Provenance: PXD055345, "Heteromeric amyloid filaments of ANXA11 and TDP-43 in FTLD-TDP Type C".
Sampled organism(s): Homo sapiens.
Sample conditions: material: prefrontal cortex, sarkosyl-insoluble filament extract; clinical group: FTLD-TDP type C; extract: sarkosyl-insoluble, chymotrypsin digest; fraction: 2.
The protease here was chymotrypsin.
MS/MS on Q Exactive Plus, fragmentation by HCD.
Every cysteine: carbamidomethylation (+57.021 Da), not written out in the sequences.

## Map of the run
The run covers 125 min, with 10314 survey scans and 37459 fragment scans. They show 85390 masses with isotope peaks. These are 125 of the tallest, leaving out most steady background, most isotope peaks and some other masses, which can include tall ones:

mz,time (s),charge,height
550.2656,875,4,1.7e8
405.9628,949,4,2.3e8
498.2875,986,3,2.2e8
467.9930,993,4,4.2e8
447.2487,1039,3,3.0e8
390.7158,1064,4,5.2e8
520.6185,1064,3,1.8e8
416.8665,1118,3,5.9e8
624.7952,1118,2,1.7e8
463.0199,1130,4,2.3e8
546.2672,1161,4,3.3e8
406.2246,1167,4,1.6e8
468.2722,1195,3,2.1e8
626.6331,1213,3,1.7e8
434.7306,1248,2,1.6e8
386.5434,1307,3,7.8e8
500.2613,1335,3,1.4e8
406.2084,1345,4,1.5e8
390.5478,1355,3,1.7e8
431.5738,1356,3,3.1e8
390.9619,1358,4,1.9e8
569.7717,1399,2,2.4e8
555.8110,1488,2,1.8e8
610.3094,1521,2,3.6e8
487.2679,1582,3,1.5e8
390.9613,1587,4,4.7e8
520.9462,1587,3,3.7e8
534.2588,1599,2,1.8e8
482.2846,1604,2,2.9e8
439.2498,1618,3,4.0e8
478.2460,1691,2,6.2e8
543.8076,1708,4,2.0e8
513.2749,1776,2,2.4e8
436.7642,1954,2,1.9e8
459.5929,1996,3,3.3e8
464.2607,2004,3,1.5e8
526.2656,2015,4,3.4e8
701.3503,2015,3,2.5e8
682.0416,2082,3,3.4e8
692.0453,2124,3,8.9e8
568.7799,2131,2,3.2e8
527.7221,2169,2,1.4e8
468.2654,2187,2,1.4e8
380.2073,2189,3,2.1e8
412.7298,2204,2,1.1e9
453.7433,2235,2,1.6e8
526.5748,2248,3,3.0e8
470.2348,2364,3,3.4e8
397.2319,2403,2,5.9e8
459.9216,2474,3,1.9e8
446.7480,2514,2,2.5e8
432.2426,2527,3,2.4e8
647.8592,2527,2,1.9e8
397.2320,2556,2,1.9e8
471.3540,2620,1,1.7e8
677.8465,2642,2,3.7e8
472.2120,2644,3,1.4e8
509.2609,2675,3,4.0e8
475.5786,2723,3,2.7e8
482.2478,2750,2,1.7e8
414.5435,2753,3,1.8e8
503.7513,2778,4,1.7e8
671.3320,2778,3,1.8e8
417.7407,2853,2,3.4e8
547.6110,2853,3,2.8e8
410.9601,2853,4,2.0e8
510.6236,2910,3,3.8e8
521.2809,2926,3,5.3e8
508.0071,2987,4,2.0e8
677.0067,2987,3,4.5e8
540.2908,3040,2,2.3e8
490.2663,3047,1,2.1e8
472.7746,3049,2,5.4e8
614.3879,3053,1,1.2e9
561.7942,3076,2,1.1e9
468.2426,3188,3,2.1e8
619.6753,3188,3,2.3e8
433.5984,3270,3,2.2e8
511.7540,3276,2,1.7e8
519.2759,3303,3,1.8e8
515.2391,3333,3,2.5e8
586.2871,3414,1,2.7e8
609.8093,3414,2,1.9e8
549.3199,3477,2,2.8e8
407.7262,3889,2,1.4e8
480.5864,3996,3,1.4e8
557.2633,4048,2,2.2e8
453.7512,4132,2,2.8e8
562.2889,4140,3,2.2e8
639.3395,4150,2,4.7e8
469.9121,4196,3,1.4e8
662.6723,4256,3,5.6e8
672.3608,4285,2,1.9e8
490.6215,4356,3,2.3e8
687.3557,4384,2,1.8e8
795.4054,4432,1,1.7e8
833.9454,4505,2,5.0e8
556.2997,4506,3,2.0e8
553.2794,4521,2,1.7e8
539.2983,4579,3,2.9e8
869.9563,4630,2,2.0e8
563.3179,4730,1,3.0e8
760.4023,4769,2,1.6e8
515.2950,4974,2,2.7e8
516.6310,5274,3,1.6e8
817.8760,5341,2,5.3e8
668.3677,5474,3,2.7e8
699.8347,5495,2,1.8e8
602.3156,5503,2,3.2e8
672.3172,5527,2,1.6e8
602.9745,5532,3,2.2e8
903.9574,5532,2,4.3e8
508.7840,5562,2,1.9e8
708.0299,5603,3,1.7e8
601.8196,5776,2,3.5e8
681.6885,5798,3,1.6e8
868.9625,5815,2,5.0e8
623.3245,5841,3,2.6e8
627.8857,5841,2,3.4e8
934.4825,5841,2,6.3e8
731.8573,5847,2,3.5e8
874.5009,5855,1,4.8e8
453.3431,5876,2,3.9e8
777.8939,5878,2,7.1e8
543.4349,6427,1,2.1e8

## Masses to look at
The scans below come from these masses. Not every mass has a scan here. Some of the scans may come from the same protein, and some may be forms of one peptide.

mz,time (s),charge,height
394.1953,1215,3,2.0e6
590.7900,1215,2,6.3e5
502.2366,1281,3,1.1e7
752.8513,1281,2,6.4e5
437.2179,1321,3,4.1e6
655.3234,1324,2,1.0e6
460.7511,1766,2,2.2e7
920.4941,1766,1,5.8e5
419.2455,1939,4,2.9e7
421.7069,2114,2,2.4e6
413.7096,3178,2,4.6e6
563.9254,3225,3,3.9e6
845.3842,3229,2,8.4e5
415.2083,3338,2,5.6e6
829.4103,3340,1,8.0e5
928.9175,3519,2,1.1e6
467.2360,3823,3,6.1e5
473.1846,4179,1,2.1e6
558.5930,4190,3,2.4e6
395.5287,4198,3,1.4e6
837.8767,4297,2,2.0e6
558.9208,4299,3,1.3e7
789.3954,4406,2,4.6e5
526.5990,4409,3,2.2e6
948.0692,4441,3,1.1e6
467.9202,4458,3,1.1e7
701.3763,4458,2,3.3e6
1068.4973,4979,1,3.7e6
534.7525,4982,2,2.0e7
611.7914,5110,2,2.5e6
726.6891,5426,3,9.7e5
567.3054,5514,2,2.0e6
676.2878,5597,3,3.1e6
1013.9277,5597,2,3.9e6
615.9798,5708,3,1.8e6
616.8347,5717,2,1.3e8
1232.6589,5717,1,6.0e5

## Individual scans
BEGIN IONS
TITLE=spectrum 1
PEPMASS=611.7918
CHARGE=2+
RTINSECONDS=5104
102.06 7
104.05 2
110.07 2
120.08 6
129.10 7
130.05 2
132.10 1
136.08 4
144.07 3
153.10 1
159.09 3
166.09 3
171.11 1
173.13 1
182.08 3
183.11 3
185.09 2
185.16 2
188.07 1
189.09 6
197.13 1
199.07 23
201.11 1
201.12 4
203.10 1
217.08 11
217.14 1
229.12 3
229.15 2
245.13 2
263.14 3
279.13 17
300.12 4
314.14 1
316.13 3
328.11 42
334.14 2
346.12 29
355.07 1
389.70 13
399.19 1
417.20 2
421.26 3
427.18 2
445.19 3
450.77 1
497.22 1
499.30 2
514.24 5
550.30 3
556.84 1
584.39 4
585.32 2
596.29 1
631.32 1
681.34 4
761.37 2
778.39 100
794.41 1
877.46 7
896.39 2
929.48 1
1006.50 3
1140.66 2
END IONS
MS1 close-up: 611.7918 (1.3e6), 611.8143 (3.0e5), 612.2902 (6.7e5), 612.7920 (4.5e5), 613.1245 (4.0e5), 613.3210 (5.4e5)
Peptide candidates:
- DTEVPMERVF (confidence 0.99)
Peaks accounted for: 102.06 = E immonium; 104.05 = M immonium; 120.08 = F immonium; 166.09 = y1; 189.09 = a2; 197.13 = internal VP; 199.07 = b2-H2O; 201.12 = internal EV-CO; 217.08 = b2; 229.12 = internal EV; 328.11 = b3-H2O; 346.12 = b3; 389.70 = y6++; 417.20 = a4; 421.26 = y3; 427.18 = b4-H2O; 445.19 = b4; 514.24 = internal PMER; 550.30 = y4; 681.34 = y5; 761.37 = y6-NH3; 778.39 = y6; 877.46 = y7; 1006.50 = y8

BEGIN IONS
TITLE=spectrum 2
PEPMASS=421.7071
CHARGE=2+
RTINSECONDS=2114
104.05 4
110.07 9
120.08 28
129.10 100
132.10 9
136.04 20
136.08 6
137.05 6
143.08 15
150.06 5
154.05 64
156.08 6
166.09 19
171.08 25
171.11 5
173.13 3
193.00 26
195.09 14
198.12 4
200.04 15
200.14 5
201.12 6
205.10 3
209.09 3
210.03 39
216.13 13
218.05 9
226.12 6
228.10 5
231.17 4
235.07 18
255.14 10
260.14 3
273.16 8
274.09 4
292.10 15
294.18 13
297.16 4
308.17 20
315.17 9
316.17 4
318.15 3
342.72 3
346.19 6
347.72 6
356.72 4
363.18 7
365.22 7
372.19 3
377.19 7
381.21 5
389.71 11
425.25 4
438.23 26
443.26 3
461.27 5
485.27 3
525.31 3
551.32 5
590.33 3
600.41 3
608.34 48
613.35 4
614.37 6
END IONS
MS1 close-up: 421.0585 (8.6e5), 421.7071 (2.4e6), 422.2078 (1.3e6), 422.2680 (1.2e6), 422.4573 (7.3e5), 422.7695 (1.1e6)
Peptide candidates:
- SM[Oxidation]GLGSKF (confidence 0.99)
Peaks accounted for: 104.05 = M immonium; 120.08 = F immonium; 166.09 = y1; 171.08 = b2-CH4SO; 228.10 = b3-CH4SO; 235.07 = b2; 255.14 = internal GSK-H2O; 273.16 = internal GSK; 274.09 = b3-H2O; 292.10 = b3; 294.18 = y2; 315.17 = internal GLGS; 318.15 = internal M[Oxidation]GL; 381.21 = y3; 389.71 = prec-CH4SO++; 438.23 = y4; 551.32 = y5; 590.33 = y6-H2O; 608.34 = y6

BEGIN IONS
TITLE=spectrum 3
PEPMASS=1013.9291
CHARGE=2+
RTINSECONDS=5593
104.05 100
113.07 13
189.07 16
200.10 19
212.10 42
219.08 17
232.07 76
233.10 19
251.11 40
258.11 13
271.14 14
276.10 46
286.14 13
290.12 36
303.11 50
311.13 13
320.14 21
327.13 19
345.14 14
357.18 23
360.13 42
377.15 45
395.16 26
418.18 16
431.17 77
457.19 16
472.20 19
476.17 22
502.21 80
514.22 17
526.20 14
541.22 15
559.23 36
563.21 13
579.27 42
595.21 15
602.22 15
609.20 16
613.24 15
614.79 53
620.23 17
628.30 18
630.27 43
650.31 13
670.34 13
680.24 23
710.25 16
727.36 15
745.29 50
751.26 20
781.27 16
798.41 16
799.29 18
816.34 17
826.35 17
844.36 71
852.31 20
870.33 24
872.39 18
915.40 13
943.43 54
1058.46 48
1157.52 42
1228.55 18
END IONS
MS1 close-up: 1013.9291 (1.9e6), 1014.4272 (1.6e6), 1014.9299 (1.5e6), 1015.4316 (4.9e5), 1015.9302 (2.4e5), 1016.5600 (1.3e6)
Peptide candidates:
- ACAQAGADVVDVAADSMSGMT (confidence 0.99)
Peaks accounted for: 104.05 = M immonium; 189.07 = internal GM; 200.10 = internal AQ; 219.08 = internal SM; 232.07 = b2; 233.10 = y2-H2O; 251.11 = y2; 258.11 = internal AAD; 271.14 = internal AQA; 276.10 = internal MSG; 286.14 = internal ADV; 290.12 = y3-H2O; 303.11 = b3; 345.14 = internal AADS; 357.18 = internal DVAA; 360.13 = internal CAQ; 377.15 = y4-H2O; 395.16 = y4; 431.17 = b4; 502.21 = b5; 526.20 = y5; 541.22 = b6-H2O; 559.23 = b6; 613.24 = y6; 630.27 = b7; 710.25 = y7-H2O; 745.29 = b8; 799.29 = y8; 826.35 = b9-H2O; 844.36 = b9; 852.31 = y9-H2O; 870.33 = y9; 943.43 = b10; 1058.46 = b11; 1157.52 = b12

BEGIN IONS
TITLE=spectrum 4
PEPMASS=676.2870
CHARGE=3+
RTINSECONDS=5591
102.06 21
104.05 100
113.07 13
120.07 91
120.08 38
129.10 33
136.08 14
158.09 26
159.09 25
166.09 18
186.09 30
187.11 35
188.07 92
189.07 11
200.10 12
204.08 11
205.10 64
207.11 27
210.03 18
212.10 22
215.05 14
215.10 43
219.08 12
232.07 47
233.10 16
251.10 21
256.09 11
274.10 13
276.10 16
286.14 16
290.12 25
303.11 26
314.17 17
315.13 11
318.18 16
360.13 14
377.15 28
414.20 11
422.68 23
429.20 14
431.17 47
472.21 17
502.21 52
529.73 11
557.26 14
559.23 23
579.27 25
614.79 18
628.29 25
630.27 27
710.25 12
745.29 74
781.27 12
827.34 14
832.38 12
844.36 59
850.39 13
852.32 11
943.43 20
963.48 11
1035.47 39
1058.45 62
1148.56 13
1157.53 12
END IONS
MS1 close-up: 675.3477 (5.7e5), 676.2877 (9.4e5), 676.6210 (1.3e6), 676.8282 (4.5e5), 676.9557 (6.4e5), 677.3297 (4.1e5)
Same neutral mass as scan 3, at another charge and at about the same time. Shared peaks include that scan's b6, b7, b8, b9, b10, b11, b12 and y2.
Peptide candidates:
- ACAQAGADVVDVAADSMSGMT (confidence 0.99)
Peaks accounted for: 102.06 = y1-H2O; 104.05 = M immonium; 120.07 = y1; 187.11 = internal DV-CO; 189.07 = internal GM; 200.10 = internal AQ; 204.08 = a2; 215.10 = internal DV; 219.08 = internal SM; 232.07 = b2; 233.10 = y2-H2O; 251.10 = y2; 256.09 = internal ADS-H2O; 274.10 = internal ADS; 276.10 = internal MSG; 286.14 = internal ADV; 290.12 = y3-H2O; 303.11 = b3; 314.17 = internal DVV; 315.13 = internal AGAD; 360.13 = internal CAQ; 377.15 = y4-H2O; 429.20 = internal DVVD; 431.17 = b4; 502.21 = b5; 559.23 = b6; 630.27 = b7; 710.25 = y7-H2O; 745.29 = b8; 827.34 = b9-NH3; 844.36 = b9; 852.32 = y9-H2O; 943.43 = b10; 1058.45 = b11; 1157.53 = b12

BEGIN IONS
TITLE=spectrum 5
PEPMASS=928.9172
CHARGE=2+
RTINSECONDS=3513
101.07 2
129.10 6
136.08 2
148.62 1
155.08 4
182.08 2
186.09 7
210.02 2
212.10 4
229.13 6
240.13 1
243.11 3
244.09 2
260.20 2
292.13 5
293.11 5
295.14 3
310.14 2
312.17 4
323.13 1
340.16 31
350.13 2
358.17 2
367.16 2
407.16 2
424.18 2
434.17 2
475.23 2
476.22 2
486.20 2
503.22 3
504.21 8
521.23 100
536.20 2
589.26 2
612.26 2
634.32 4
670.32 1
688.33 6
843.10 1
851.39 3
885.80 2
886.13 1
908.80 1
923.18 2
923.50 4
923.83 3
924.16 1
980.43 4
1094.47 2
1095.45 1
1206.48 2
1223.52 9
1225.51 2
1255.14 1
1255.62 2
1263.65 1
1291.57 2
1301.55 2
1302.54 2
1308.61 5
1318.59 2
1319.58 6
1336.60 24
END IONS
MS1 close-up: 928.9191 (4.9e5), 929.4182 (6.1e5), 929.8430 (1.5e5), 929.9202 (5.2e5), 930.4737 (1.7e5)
Peptide candidates:
- KSGNSDVYENEIPGGQY (confidence 0.99)
Peaks accounted for: 101.07 = Q immonium; 136.08 = Y immonium; 155.08 = internal PG; 182.08 = y1; 186.09 = internal GQ; 212.10 = internal PGG; 243.11 = internal GGQ; 244.09 = internal EN; 292.13 = y2-H2O; 293.11 = y2-NH3; 310.14 = y2; 340.16 = internal PGGQ; 350.13 = y3-NH3; 367.16 = y3; 407.16 = y4-NH3; 424.18 = y4; 504.21 = y5-NH3; 521.23 = y5; 536.20 = internal YENE; 589.26 = b6; 612.26 = b11++; 634.32 = y6; 670.32 = b7-H2O; 688.33 = b7; 851.39 = b8; 980.43 = b9; 1094.47 = b10; 1206.48 = b11-NH3; 1223.52 = b11; 1308.61 = a12; 1318.59 = b12-H2O; 1319.58 = b12-NH3; 1336.60 = b12

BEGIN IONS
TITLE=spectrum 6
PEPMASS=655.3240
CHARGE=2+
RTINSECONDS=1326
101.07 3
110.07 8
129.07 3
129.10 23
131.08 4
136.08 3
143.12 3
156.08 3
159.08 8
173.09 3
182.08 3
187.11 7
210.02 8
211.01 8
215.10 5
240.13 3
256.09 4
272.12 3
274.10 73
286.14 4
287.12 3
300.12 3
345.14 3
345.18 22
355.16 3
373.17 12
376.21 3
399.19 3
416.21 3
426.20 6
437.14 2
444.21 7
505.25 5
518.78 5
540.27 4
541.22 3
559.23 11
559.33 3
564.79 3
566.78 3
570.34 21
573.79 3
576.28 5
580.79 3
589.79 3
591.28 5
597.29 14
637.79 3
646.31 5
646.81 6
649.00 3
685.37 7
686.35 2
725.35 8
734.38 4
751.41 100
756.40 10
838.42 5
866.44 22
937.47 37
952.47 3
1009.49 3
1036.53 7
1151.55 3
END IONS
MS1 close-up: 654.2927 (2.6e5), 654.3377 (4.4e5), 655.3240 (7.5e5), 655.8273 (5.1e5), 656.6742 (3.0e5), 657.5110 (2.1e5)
Peptide candidates:
- TGDVADPSRTKY (confidence 0.99)
Peaks accounted for: 131.08 = a2; 136.08 = Y immonium; 159.08 = b2; 182.08 = y1; 187.11 = internal DV-CO; 215.10 = internal DV; 256.09 = b3-H2O; 272.12 = internal GDV; 274.10 = b3; 286.14 = internal DVA; 300.12 = internal DPS; 345.18 = a4; 355.16 = b4-H2O; 373.17 = b4; 376.21 = y6++; 416.21 = a5; 426.20 = b5-H2O; 444.21 = b5; 518.78 = y9++; 541.22 = b6-H2O; 559.23 = b6; 564.79 = b11++; 570.34 = internal PSRTK; 576.28 = y10++; 646.31 = prec-H2O++; 646.81 = prec-NH3++; 734.38 = y6-NH3; 751.41 = y6; 866.44 = y7; 937.47 = y8

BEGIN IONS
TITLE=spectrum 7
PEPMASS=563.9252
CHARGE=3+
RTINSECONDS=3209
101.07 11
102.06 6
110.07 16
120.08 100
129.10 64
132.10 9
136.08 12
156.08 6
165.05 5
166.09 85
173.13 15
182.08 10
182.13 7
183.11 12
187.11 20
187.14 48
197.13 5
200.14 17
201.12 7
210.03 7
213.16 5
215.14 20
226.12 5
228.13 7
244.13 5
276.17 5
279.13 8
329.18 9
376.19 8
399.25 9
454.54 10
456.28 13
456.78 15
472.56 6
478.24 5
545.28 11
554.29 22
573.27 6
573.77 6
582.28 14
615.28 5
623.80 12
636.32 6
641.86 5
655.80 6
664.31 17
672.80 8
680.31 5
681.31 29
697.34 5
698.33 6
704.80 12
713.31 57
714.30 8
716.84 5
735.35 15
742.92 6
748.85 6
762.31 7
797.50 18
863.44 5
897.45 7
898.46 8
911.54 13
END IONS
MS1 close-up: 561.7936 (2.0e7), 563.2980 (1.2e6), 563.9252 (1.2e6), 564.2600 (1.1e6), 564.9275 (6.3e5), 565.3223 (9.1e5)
Peptide candidates:
- KFCEVAKENGM[Oxidation]DVF (confidence 0.99)
Peaks accounted for: 102.06 = E immonium; 120.08 = F immonium; 166.09 = y1; 276.17 = b2; 329.18 = internal AKE; 573.27 = b10-H2O++; 573.77 = b10-NH3++; 582.28 = b10++; 636.32 = a5; 655.80 = b11++; 664.31 = b5; 704.80 = b12-NH3++; 713.31 = b12++; 735.35 = b6; 863.44 = b7

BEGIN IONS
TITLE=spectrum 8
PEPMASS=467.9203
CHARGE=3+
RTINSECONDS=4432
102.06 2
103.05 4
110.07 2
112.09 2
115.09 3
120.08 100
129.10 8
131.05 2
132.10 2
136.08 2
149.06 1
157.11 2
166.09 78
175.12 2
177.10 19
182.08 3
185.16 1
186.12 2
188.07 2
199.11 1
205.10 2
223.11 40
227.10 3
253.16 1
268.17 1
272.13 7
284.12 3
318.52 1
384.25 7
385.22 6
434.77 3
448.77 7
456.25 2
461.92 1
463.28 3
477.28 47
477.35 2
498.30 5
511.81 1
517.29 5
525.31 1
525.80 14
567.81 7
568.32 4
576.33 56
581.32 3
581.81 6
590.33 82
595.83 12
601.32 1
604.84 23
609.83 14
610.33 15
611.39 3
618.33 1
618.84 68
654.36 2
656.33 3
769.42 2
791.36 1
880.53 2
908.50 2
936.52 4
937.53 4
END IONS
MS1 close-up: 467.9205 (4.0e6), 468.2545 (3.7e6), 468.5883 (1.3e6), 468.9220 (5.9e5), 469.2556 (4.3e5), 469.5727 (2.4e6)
Peptide candidates:
- RDILLREGPEGF (confidence 0.99)
Peaks accounted for: 102.06 = E immonium; 112.09 = R-NH3 immonium; 120.08 = F immonium; 166.09 = y1; 199.11 = internal PE-CO; 205.10 = y2-H2O; 223.11 = y2; 227.10 = internal PE; 272.13 = b2; 284.12 = internal EGP; 384.25 = b6++; 385.22 = b3; 448.77 = b7++; 456.25 = internal LREG; 461.92 = prec-H2O+++; 477.28 = b8++; 498.30 = b4; 517.29 = b9-NH3++; 525.80 = b9++; 581.32 = b10-H2O++; 581.81 = b10-NH3++; 590.33 = b10++; 609.83 = b11-H2O++; 610.33 = b11-NH3++; 611.39 = b5; 618.84 = b11++; 936.52 = b8-NH3; 937.53 = b8-NH3 isotope

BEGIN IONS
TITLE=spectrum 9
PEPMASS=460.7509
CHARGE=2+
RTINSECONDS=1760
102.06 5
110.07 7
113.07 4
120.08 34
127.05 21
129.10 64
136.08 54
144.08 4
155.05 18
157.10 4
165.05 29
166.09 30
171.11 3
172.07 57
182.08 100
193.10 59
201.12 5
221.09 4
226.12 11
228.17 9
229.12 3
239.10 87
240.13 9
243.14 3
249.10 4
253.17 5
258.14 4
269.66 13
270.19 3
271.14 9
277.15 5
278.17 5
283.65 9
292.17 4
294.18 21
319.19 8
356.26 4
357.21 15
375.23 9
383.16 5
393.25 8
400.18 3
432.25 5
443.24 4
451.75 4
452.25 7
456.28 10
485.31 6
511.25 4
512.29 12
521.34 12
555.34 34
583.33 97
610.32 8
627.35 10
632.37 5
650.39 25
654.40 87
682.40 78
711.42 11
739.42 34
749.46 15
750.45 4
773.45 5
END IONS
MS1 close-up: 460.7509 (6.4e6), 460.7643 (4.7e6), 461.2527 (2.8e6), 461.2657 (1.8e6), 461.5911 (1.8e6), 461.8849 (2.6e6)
Peptide candidates:
- LRGANAVGY (confidence 0.90)
Peaks accounted for: 136.08 = Y immonium; 182.08 = y1; 221.09 = y2-H2O; 239.10 = y2; 253.17 = b2-NH3; 270.19 = b2; 283.65 = b6-NH3++; 292.17 = b6++; 451.75 = prec-H2O++; 512.29 = b5; 555.34 = a6; 583.33 = b6; 654.40 = a7; 682.40 = b7; 711.42 = a8; 739.42 = b8

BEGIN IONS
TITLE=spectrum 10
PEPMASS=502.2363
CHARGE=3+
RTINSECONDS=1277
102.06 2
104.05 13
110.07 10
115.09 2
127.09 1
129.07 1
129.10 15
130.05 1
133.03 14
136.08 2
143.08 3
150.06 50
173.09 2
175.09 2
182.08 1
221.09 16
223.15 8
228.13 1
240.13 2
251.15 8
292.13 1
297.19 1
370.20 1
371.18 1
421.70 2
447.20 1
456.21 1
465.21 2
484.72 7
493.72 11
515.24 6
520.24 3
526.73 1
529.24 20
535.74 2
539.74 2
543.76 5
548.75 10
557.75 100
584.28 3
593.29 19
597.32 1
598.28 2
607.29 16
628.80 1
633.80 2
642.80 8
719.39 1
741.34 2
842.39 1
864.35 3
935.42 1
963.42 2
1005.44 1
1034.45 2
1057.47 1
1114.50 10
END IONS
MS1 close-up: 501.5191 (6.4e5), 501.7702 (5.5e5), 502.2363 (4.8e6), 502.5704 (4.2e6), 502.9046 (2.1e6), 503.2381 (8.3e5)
Peptide candidates:
- HIHTHDTSGAGVAAM (confidence 0.99)
Peaks accounted for: 104.05 = M immonium; 110.07 = H immonium; 115.09 = internal AA-CO; 129.07 = internal GA; 143.08 = internal AA; 150.06 = y1; 221.09 = y2; 223.15 = a2; 228.13 = internal AGV; 251.15 = b2; 292.13 = y3; 370.20 = b3-H2O; 371.18 = b6++; 421.70 = b7++; 456.21 = b8-H2O++; 465.21 = b8++; 484.72 = b9-H2O++; 493.72 = b9++; 520.24 = b10-H2O++; 529.24 = b10++; 548.75 = b11-H2O++; 557.75 = b11++; 598.28 = b12-H2O++; 607.29 = b12++; 633.80 = b13-H2O++; 642.80 = b13++; 741.34 = b6; 842.39 = b7; 1057.47 = b10; 1114.50 = b11

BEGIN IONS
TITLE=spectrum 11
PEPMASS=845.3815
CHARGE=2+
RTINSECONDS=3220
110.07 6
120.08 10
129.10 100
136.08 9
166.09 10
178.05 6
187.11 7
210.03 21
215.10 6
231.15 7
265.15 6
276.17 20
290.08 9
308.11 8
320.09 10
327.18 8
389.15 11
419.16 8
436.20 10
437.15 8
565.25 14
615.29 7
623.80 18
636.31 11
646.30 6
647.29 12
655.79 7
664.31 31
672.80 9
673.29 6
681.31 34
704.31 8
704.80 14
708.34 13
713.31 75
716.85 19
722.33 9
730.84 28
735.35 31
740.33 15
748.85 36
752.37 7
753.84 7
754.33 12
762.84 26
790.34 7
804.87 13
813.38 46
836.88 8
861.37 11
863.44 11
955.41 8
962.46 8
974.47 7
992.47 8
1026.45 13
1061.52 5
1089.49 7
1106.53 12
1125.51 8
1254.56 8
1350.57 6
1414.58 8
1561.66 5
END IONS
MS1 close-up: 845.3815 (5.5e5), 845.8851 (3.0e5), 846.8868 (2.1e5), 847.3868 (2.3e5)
The same neutral mass as scan 7, in a different charge state and at about the same time. Shared peaks include that scan's b2, b5, b6, b7, b11++, b12++ and y1.
Peptide candidates:
- KFCEVAKENGM[Oxidation]DVF (confidence 0.99)
Peaks accounted for: 120.08 = F immonium; 166.09 = y1; 187.11 = internal DV-CO; 215.10 = internal DV; 265.15 = y2; 276.17 = b2; 290.08 = internal CE; 308.11 = internal FC; 320.09 = internal GM[Oxidation]D; 389.15 = internal CEV; 436.20 = b3; 437.15 = internal FCE; 565.25 = b4; 636.31 = a5; 646.30 = b5-H2O; 647.29 = b5-NH3; 655.79 = b11++; 664.31 = b5; 704.31 = b12-H2O++; 704.80 = b12-NH3++; 713.31 = b12++; 735.35 = b6; 753.84 = b13-H2O++; 754.33 = b13-NH3++; 762.84 = b13++; 813.38 = prec-CH4SO++; 836.88 = prec-NH3++; 863.44 = b7; 955.41 = y8; 962.46 = y9-CH4SO; 974.47 = b8-H2O; 992.47 = b8; 1026.45 = y9; 1061.52 = y10-CH4SO; 1089.49 = b9-NH3; 1106.53 = b9; 1125.51 = y10; 1254.56 = y11; 1414.58 = y12; 1561.66 = y13

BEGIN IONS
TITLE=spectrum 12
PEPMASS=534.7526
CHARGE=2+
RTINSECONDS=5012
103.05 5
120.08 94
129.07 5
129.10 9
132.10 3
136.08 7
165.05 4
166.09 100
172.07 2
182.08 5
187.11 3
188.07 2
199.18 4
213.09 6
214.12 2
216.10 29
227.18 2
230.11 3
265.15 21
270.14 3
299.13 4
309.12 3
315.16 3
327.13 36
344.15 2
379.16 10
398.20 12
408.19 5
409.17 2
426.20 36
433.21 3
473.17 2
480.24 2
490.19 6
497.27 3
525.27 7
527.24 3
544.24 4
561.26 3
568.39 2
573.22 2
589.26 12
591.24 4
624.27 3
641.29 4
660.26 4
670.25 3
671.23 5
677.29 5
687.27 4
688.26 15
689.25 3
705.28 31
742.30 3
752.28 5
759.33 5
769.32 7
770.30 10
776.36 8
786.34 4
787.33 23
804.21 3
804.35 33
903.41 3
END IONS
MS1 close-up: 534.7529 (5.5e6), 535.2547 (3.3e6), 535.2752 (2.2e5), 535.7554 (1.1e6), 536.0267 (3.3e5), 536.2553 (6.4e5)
Peptide candidates:
- TNYPDNVVF (confidence 0.99)
Peaks accounted for: 120.08 = F immonium; 136.08 = Y immonium; 166.09 = y1; 213.09 = internal PD; 214.12 = internal NV; 216.10 = b2; 265.15 = y2; 327.13 = internal PDN; 379.16 = b3; 426.20 = internal PDNV; 490.19 = internal NYPD; 525.27 = internal PDNVV; 573.22 = b5-H2O; 591.24 = b5; 677.29 = a6; 687.27 = b6-H2O; 688.26 = b6-NH3; 705.28 = b6; 776.36 = a7; 786.34 = b7-H2O; 787.33 = b7-NH3; 804.35 = b7; 903.41 = b8

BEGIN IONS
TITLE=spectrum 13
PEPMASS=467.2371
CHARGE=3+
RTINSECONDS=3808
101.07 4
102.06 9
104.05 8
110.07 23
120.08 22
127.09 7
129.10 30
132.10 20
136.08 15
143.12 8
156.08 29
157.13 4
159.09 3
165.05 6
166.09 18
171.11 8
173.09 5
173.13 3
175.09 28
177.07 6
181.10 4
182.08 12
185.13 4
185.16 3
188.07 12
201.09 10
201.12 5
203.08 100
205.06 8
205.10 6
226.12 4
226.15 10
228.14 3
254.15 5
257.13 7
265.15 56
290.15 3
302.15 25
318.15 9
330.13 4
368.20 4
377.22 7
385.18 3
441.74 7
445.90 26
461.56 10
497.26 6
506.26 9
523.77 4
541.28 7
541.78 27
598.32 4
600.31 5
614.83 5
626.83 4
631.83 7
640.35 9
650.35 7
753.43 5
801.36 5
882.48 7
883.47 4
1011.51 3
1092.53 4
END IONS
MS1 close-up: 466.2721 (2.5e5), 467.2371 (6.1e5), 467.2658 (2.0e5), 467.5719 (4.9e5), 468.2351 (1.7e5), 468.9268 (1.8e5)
Peptide candidates:
- M[Oxidation]GLAEELVRAGTH (confidence 0.99)
Peaks accounted for: 102.06 = E immonium; 104.05 = M immonium; 110.07 = H immonium; 156.08 = y1; 177.07 = a2; 205.06 = b2; 254.15 = b3-CH4SO; 290.15 = a3; 318.15 = b3; 330.13 = internal AEE; 377.22 = y7++; 385.18 = y4; 441.74 = y8++; 445.90 = prec-CH4SO+++; 461.56 = prec-NH3+++; 497.26 = y9-H2O++; 506.26 = y9++; 541.28 = y5; 541.78 = y10++; 598.32 = y11++; 626.83 = y12++; 640.35 = y6; 753.43 = y7; 882.48 = y8; 1011.51 = y9

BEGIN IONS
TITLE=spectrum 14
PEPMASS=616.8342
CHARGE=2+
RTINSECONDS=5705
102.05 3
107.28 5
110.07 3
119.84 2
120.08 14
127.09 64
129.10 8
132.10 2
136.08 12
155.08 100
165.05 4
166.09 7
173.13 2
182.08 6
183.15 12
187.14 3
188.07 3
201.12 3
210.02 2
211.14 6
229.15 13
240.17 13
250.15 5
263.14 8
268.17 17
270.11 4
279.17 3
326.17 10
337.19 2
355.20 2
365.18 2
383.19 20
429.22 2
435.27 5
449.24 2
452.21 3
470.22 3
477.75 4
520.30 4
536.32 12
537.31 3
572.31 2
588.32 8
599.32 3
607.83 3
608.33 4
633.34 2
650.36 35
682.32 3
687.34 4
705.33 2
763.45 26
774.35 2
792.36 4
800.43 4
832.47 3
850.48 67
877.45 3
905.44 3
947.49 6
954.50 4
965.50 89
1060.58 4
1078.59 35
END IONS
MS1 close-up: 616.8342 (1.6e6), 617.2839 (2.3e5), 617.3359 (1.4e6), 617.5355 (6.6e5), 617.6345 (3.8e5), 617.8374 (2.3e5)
Peptide candidates:
- GPLDSLNTRLF (confidence 0.99)
Peaks accounted for: 120.08 = F immonium; 127.09 = a2; 155.08 = b2; 166.09 = y1; 173.13 = internal SL-CO; 183.15 = internal PL-CO; 201.12 = internal SL; 211.14 = internal PL; 240.17 = a3; 250.15 = b3-H2O; 268.17 = b3; 279.17 = y2; 326.17 = internal PLD; 365.18 = b4-H2O; 383.19 = b4; 435.27 = y3; 452.21 = b5-H2O; 470.22 = b5; 477.75 = b9++; 536.32 = y4; 588.32 = y10++; 607.83 = prec-H2O++; 608.33 = prec-H2O++ isotope; 633.34 = y5-NH3; 650.36 = y5; 763.45 = y6; 832.47 = y7-H2O; 850.48 = y7; 947.49 = y8-H2O; 954.50 = b9; 965.50 = y8; 1060.58 = y9-H2O; 1078.59 = y9

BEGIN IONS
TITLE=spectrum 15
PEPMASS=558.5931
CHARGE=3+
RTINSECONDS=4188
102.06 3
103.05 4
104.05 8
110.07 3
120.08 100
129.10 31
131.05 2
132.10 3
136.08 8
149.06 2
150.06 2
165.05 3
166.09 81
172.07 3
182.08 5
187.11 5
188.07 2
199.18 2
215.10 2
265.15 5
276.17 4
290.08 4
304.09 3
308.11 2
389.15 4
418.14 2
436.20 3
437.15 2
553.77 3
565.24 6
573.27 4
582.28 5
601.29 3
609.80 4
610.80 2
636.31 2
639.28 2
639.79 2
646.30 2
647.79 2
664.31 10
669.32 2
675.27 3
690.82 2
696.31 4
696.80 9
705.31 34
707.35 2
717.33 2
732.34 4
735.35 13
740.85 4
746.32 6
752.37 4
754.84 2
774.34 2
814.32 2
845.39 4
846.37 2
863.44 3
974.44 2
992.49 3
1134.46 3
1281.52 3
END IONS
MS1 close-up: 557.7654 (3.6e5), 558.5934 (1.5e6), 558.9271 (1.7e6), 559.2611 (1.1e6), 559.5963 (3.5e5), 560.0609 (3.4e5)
Against scan 11, this peptide measures about 15.99 Da lighter. The peaks in common include that scan's b3, b4, b5, b6, b7, b8, y1 and y2. Shifted by that mass, divided by the ion's charge: that scan's b12++ to 705.31.
Peptide candidates:
- KFCEVAKENGMDVF (confidence 0.99)
Peaks accounted for: 102.06 = E immonium; 104.05 = M immonium; 120.08 = F immonium; 166.09 = y1; 172.07 = internal NG; 187.11 = internal DV-CO; 215.10 = internal DV; 265.15 = y2; 276.17 = b2; 290.08 = internal CE; 304.09 = internal GMD; 308.11 = internal FC; 389.15 = internal CEV; 418.14 = internal NGMD; 436.20 = b3; 437.15 = internal FCE; 553.77 = b9++; 565.24 = b4; 573.27 = b10-H2O++; 582.28 = b10++; 639.28 = b11-NH3++; 639.79 = b11-NH3++ isotope; 646.30 = b5-H2O; 664.31 = b5; 696.31 = b12-H2O++; 696.80 = b12-NH3++; 705.31 = b12++; 707.35 = a6; 735.35 = b6; 863.44 = b7; 992.49 = b8

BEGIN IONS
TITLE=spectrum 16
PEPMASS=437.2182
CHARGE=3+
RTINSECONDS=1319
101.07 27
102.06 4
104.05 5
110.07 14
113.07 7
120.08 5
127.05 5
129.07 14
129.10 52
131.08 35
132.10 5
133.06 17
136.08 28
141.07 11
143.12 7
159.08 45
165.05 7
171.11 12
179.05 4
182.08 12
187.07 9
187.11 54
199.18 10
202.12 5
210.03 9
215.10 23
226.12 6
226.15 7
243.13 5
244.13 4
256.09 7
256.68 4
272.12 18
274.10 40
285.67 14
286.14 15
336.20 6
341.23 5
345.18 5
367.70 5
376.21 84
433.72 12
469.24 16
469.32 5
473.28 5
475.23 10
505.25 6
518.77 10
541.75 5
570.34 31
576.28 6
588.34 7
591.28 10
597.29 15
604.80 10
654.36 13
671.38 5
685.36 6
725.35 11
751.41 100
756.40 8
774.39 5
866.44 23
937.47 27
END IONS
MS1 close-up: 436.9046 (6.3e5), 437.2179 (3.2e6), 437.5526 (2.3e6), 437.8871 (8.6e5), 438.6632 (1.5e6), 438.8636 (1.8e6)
Same neutral mass as scan 6, at another charge and at about the same time. Shared peaks include scan 6's b3, y1, y6, y6++, y7, y8, y9++ and y10++.
Peptide candidates:
- TGDVADPSRTKY (confidence 0.99)
Peaks accounted for: 131.08 = a2; 136.08 = Y immonium; 141.07 = b2-H2O; 143.12 = internal VA-CO; 159.08 = b2; 171.11 = internal VA; 182.08 = y1; 187.07 = internal AD; 187.11 = internal DV-CO; 215.10 = internal DV; 256.09 = b3-H2O; 272.12 = internal GDV; 274.10 = b3; 286.14 = internal DVA; 367.70 = y6-NH3++; 376.21 = y6++; 433.72 = y7++; 469.24 = y8++; 473.28 = internal SRTK; 518.77 = y9++; 570.34 = internal PSRTK; 576.28 = y10++; 604.80 = y11++; 654.36 = y5; 751.41 = y6; 866.44 = y7; 937.47 = y8

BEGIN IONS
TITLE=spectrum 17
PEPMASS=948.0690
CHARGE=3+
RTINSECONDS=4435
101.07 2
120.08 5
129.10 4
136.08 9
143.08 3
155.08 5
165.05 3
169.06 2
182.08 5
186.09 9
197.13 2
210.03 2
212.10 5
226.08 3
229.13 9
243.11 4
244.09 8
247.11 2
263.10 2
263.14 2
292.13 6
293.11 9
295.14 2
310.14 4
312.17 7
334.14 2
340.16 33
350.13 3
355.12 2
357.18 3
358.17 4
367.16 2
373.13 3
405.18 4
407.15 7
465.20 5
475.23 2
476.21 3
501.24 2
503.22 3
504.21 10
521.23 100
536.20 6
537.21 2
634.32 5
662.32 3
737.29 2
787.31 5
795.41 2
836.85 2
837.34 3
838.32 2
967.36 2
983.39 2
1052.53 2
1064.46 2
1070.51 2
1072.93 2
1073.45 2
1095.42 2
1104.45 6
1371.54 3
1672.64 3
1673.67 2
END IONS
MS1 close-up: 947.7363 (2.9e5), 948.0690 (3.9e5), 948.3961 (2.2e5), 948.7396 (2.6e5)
Peptide candidates:
- AAFDCTATM[Oxidation]KSGNSDVYENEIPGGQY with an M+1 precursor (confidence 0.85)
Peaks accounted for: 101.07 = Q immonium; 120.08 = F immonium; 136.08 = Y immonium; 143.08 = b2; 155.08 = internal PG; 182.08 = y1; 186.09 = internal GQ; 212.10 = internal PGG; 226.08 = internal EN-H2O; 243.11 = internal GGQ; 244.09 = internal EN; 263.10 = internal FD; 263.14 = internal VY; 292.13 = y2-H2O; 293.11 = y2-NH3; 310.14 = y2; 334.14 = internal AFD; 340.16 = internal PGGQ; 350.13 = y3-NH3; 355.12 = internal ENE-H2O; 357.18 = internal NEI; 367.16 = y3; 373.13 = internal ENE; 405.18 = b4; 407.15 = y4-NH3; 465.20 = internal SDVY; 504.21 = y5-NH3; 521.23 = y5; 536.20 = internal YENE; 634.32 = y6; 737.29 = b7; 787.31 = b15++; 836.85 = b16++; 967.36 = b9-H2O; 1095.42 = b20-H2O++; 1104.45 = b20++

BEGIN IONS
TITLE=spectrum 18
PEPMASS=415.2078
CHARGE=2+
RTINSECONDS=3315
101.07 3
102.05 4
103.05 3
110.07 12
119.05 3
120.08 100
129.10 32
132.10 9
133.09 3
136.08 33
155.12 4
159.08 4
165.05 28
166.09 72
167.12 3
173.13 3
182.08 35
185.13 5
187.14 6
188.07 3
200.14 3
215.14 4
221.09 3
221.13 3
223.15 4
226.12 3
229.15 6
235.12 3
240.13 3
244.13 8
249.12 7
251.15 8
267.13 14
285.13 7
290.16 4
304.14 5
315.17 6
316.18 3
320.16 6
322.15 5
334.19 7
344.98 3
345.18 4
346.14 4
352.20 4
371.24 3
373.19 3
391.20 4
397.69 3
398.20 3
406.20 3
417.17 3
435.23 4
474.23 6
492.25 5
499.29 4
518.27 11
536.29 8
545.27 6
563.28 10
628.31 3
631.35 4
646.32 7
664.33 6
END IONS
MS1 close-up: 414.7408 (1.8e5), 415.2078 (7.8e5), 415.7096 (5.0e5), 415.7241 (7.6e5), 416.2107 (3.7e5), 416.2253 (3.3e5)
Peptide candidates:
- KDFTATF (confidence 0.98)
Peaks accounted for: 120.08 = F immonium; 166.09 = y1; 226.12 = b2-H2O; 244.13 = b2; 249.12 = y2-H2O; 267.13 = y2; 320.16 = y3-H2O; 373.19 = b3-H2O; 391.20 = b3; 406.20 = prec-H2O++; 474.23 = b4-H2O; 492.25 = b4; 545.27 = b5-H2O; 563.28 = b5; 646.32 = b6-H2O; 664.33 = b6

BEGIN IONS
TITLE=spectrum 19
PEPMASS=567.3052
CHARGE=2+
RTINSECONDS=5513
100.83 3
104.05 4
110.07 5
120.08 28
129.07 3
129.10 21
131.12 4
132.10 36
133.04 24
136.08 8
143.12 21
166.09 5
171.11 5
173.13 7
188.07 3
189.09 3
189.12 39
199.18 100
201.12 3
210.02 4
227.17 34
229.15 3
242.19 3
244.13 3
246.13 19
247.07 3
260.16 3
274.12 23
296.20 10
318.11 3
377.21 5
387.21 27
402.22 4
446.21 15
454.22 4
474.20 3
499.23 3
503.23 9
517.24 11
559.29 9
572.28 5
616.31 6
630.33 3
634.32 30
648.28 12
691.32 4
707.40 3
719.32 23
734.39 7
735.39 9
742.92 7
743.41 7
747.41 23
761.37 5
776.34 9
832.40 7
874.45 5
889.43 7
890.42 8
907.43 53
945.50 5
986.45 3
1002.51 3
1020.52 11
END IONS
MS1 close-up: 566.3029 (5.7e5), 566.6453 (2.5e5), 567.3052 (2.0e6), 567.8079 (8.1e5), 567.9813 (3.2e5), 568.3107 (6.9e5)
Peptide candidates:
- ILCIKDMAGL (confidence 0.99)
Peaks accounted for: 104.05 = M immonium; 129.07 = internal AG; 132.10 = y1; 133.04 = C(cam) immonium; 171.11 = y2-H2O; 189.12 = y2; 199.18 = a2; 227.17 = b2; 242.19 = internal IK; 244.13 = internal KD; 246.13 = internal LC-CO; 247.07 = internal DM; 260.16 = y3; 274.12 = internal LC; 318.11 = internal DMA; 387.21 = b3; 402.22 = internal CIK; 446.21 = internal KDMA; 454.22 = y8++; 517.24 = internal CIKD; 616.31 = y6-H2O; 634.32 = y6; 743.41 = b6; 747.41 = y7; 874.45 = b7; 889.43 = y8-H2O; 907.43 = y8; 1002.51 = b9; 1020.52 = y9

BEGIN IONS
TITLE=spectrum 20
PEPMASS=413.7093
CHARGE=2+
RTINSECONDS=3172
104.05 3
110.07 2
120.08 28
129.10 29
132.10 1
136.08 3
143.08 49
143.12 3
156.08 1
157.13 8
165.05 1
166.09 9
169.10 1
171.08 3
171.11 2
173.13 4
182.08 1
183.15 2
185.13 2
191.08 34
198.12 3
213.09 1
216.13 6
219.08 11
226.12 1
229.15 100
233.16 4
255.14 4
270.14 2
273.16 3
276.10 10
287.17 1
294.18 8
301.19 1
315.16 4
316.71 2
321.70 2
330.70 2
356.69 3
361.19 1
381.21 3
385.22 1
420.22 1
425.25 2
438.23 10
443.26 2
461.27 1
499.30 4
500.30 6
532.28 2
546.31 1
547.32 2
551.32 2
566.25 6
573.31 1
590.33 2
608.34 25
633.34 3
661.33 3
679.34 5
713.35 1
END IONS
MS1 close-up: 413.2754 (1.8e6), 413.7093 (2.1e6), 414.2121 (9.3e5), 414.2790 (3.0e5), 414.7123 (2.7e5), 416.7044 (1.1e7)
Relative to scan 2, this peptide measures about 16.00 Da lighter. The peaks in common include scan 2's y1, y2, y3, y4, y5 and y6. Shifted by that mass: scan 2's b2 to 219.08, b3 to 276.10.
Peptide candidates:
- SMGLGSKF (confidence 0.99)
Peaks accounted for: 104.05 = M immonium; 120.08 = F immonium; 166.09 = y1; 191.08 = a2; 219.08 = b2; 255.14 = internal GSK-H2O; 273.16 = internal GSK; 276.10 = b3; 294.18 = y2; 315.16 = internal GLGS; 361.19 = y7-H2O++; 381.21 = y3; 420.22 = y4-H2O; 438.23 = y4; 551.32 = y5; 590.33 = y6-H2O; 608.34 = y6; 633.34 = a7; 661.33 = b7

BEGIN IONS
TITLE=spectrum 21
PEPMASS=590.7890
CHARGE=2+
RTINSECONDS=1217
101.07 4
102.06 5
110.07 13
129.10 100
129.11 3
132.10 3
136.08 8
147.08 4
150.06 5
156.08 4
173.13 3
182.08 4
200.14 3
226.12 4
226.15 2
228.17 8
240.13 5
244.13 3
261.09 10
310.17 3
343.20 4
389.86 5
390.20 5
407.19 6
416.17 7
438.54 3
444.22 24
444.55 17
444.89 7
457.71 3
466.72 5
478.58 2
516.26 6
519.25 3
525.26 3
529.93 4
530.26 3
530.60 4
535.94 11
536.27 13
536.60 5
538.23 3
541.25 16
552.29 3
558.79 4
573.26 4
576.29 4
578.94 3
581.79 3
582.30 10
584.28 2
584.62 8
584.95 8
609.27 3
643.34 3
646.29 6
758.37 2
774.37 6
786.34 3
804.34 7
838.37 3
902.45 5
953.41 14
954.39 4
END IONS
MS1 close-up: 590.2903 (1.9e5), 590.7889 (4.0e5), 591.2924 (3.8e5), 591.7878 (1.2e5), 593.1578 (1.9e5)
Peptide candidates:
- VKDTQAMKEM (confidence 0.99)
Peaks accounted for: 101.07 = Q immonium; 102.06 = E immonium; 150.06 = y1; 228.17 = b2; 261.09 = y2-H2O; 343.20 = b3; 407.19 = y3; 516.26 = b9++; 538.23 = y4; 541.25 = y9++; 581.79 = prec-H2O++; 609.27 = y5; 643.34 = b6; 774.37 = b7; 838.37 = y7; 902.45 = b8; 953.41 = y8

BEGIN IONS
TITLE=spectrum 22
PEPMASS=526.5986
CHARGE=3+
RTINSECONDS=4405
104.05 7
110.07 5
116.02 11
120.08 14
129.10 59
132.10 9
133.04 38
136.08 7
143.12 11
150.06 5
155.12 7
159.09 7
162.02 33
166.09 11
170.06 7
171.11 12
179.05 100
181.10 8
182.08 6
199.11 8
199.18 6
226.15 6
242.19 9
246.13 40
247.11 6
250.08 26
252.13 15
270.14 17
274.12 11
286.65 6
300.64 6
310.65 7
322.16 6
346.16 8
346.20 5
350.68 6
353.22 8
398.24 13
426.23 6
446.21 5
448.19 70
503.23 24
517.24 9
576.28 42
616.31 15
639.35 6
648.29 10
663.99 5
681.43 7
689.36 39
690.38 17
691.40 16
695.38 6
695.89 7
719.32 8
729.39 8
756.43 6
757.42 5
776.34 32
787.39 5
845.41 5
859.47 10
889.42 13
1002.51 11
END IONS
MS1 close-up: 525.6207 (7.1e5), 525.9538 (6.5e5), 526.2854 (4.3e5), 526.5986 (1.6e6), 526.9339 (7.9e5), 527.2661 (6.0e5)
Peptide candidates:
- CIKDMAGLLKPTAC (confidence 0.99)
Peaks accounted for: 104.05 = M immonium; 133.04 = a1; 143.12 = internal GL-CO; 171.11 = internal GL; 179.05 = y1; 181.10 = internal PT-H2O; 199.11 = internal PT; 226.15 = internal KP; 242.19 = internal IK; 246.13 = a2; 250.08 = y2; 252.13 = internal PTA-H2O; 270.14 = internal PTA; 274.12 = b2; 398.24 = internal KPTA; 446.21 = internal KDMA; 448.19 = y4; 517.24 = b4; 576.28 = y5; 648.29 = b5; 689.36 = y6; 719.32 = b6; 776.34 = b7; 859.47 = y8; 889.42 = b8; 1002.51 = b9

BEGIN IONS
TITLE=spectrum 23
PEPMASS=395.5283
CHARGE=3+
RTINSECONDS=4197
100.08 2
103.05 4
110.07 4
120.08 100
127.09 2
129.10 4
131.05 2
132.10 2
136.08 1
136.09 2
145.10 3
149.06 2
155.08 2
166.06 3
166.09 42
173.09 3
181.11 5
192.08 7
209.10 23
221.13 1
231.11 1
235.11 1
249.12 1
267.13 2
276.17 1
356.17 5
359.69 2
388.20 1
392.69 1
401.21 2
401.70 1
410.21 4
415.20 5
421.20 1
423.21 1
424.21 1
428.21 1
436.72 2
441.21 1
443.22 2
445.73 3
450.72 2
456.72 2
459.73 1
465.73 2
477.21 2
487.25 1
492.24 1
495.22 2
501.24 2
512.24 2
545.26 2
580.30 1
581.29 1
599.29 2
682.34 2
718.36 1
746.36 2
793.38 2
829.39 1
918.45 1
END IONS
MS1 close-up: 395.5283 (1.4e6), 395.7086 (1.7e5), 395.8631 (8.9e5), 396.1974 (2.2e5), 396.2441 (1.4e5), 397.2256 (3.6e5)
Compared with scan 18, this peptide measures about 355.16 Da heavier. The peaks in common include scan 18's y1 and y2. Moved by the same mass: scan 18's b2 to 599.29 (b5 here), b3 to 746.36 (b6 here), b5 to 918.45 (b8 here).
Peptide candidates:
- AHFKDFTATF (confidence 0.99)
Peaks accounted for: 110.07 = H immonium; 120.08 = F immonium; 145.10 = internal TA-CO; 155.08 = internal TA-H2O; 166.09 = y1; 173.09 = internal TA; 181.11 = a2; 209.10 = b2; 249.12 = y2-H2O; 267.13 = y2; 276.17 = internal FK; 356.17 = b3; 415.20 = y7++; 421.20 = y4-H2O; 424.21 = b7++; 450.72 = b8-H2O++; 459.73 = b8++; 501.24 = b9-H2O++; 581.29 = b5-H2O; 599.29 = b5; 718.36 = a6; 746.36 = b6; 829.39 = b7-H2O; 918.45 = b8

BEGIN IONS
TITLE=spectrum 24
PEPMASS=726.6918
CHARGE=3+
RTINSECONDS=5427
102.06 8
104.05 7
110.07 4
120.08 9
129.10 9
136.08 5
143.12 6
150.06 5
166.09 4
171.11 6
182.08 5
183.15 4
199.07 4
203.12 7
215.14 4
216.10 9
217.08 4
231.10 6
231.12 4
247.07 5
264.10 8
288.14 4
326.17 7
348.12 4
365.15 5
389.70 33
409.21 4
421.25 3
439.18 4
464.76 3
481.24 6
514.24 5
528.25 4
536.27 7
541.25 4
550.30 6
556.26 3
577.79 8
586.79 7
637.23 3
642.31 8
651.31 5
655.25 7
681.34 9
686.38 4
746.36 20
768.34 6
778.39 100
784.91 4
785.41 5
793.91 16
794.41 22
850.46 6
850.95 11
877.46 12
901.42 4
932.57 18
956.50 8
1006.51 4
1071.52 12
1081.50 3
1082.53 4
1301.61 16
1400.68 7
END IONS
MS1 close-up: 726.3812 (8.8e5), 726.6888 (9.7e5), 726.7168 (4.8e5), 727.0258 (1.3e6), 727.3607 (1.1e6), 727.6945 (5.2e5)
Against scan 1, the neutral mass is about 955.48 Da heavier. The peaks in common include that scan's y1, y3, y4, y5, y6, y6++, y7 and y8. Shifted by that mass: that scan's b3 to 1301.61 (b12 here), b4 to 1400.68 (b13 here).
Peptide candidates:
- VACTRGTPLDTEVPMERVF (confidence 0.99)
Peaks accounted for: 102.06 = E immonium; 104.05 = M immonium; 120.08 = F immonium; 143.12 = a2; 166.09 = y1; 171.11 = b2; 199.07 = internal DT-H2O; 217.08 = internal DT; 231.10 = internal TE; 326.17 = internal PLD; 389.70 = y6++; 421.25 = y3; 514.24 = internal PMER; 536.27 = b10++; 550.30 = y4; 556.26 = internal PLDTE; 577.79 = b11-H2O++; 586.79 = b11++; 642.31 = b12-H2O++; 651.31 = b12++; 681.34 = y5; 746.36 = b7; 778.39 = y6; 877.46 = y7; 956.50 = b9; 1006.51 = y8; 1071.52 = b10; 1301.61 = b12; 1400.68 = b13

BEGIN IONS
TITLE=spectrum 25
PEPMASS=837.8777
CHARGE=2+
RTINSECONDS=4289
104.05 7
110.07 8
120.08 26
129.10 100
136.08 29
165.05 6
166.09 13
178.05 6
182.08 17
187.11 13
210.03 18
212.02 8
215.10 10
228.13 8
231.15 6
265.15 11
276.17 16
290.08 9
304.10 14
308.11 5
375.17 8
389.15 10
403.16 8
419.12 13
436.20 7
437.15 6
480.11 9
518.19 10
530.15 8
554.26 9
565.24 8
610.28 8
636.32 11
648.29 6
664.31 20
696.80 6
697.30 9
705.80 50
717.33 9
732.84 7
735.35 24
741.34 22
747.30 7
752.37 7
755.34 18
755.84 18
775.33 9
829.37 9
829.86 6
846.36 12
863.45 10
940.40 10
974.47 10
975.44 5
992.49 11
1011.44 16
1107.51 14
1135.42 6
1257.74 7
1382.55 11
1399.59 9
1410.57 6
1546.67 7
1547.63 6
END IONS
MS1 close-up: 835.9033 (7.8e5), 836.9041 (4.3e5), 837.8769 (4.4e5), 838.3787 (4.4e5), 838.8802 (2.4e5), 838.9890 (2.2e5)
Against scan 15, the neutral mass is about 0.98 Da heavier. Shared peaks include scan 15's b3, b4, b5, b6, b7, b8, y1 and y2. Moved by the same mass, divided by the ion's charge: scan 15's b9++ to 554.26, b12++ to 705.80.
Peptide candidates:
- KFCEVAKEN[Deamidated]GMDVF (confidence 0.99)
Peaks accounted for: 104.05 = M immonium; 120.08 = F immonium; 166.09 = y1; 187.11 = internal DV-CO; 215.10 = internal DV; 265.15 = y2; 276.17 = b2; 290.08 = internal CE; 304.10 = internal N[Deamidated]GM; 308.11 = internal FC; 389.15 = internal CEV; 403.16 = internal GMDV; 419.12 = internal N[Deamidated]GMD; 436.20 = b3; 437.15 = internal FCE; 554.26 = b9++; 565.24 = b4; 636.32 = a5; 648.29 = b11++; 664.31 = b5; 696.80 = b12-H2O++; 697.30 = b12-NH3++; 705.80 = b12++; 735.35 = b6; 755.34 = b13++; 755.84 = b13++ isotope; 829.37 = prec-NH3++; 863.45 = b7; 940.40 = y8; 974.47 = b8-H2O; 992.49 = b8; 1011.44 = y9; 1107.51 = b9; 1382.55 = y12-NH3; 1399.59 = y12

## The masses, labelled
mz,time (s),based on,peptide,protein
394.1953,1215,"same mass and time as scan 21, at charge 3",VKDTQAMKEM,PC
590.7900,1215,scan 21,VKDTQAMKEM,PC
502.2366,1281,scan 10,HIHTHDTSGAGVAAM,PC
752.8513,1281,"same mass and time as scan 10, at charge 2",HIHTHDTSGAGVAAM,PC
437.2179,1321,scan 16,TGDVADPSRTKY,PC
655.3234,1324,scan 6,TGDVADPSRTKY,PC
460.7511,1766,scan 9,LRGANAVGY,PC
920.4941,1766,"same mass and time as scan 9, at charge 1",LRGANAVGY,PC
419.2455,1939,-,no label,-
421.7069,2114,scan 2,SM[Oxidation]GLGSKF,PC
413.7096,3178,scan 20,SMGLGSKF,PC
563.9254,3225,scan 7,KFCEVAKENGM[Oxidation]DVF,PC
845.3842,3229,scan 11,KFCEVAKENGM[Oxidation]DVF,PC
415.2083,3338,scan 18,KDFTATF,PC
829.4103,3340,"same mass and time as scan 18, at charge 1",KDFTATF,PC
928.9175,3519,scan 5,KSGNSDVYENEIPGGQY,PC
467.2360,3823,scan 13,M[Oxidation]GLAEELVRAGTH,PC
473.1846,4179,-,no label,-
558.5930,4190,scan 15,KFCEVAKENGMDVF,PC
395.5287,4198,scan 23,AHFKDFTATF,PC
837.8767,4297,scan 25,KFCEVAKEN[Deamidated]GMDVF,PC
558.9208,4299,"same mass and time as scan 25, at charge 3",KFCEVAKEN[Deamidated]GMDVF,PC
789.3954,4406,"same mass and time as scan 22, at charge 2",CIKDMAGLLKPTAC,PC
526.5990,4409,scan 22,CIKDMAGLLKPTAC,PC
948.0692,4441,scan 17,AAFDCTATM[Oxidation]KSGNSDVYENEIPGGQY with an M+1 precursor,PC
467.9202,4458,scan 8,RDILLREGPEGF,PC
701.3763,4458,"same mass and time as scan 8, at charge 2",RDILLREGPEGF,PC
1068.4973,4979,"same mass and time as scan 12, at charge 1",TNYPDNVVF,PC
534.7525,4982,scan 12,TNYPDNVVF,PC
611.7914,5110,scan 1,DTEVPMERVF,PC
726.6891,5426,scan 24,VACTRGTPLDTEVPMERVF,PC
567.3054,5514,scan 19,ILCIKDMAGL,PC
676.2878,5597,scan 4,ACAQAGADVVDVAADSMSGMT,PC
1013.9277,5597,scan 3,ACAQAGADVVDVAADSMSGMT,PC
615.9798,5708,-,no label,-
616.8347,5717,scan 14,GPLDSLNTRLF,PC
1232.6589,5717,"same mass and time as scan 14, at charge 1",GPLDSLNTRLF,PC

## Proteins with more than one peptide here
- Scans 1, 2, 3, 4, 5, 6, 7, 8, 9, 10, 11, 12, 13, 14, 15, 16, 17, 18, 19, 20, 21, 22, 23, 24 and 25: 19 peptides of Pyruvate carboxylase, mitochondrial (PC, P11498). These scans cover residues 542-553, 643-674, 707-718, 724-752, 769-783, 785-805, 814-832, 846-871, 880-887, 1018-1038 and 1089-1098 of its 1178 residues.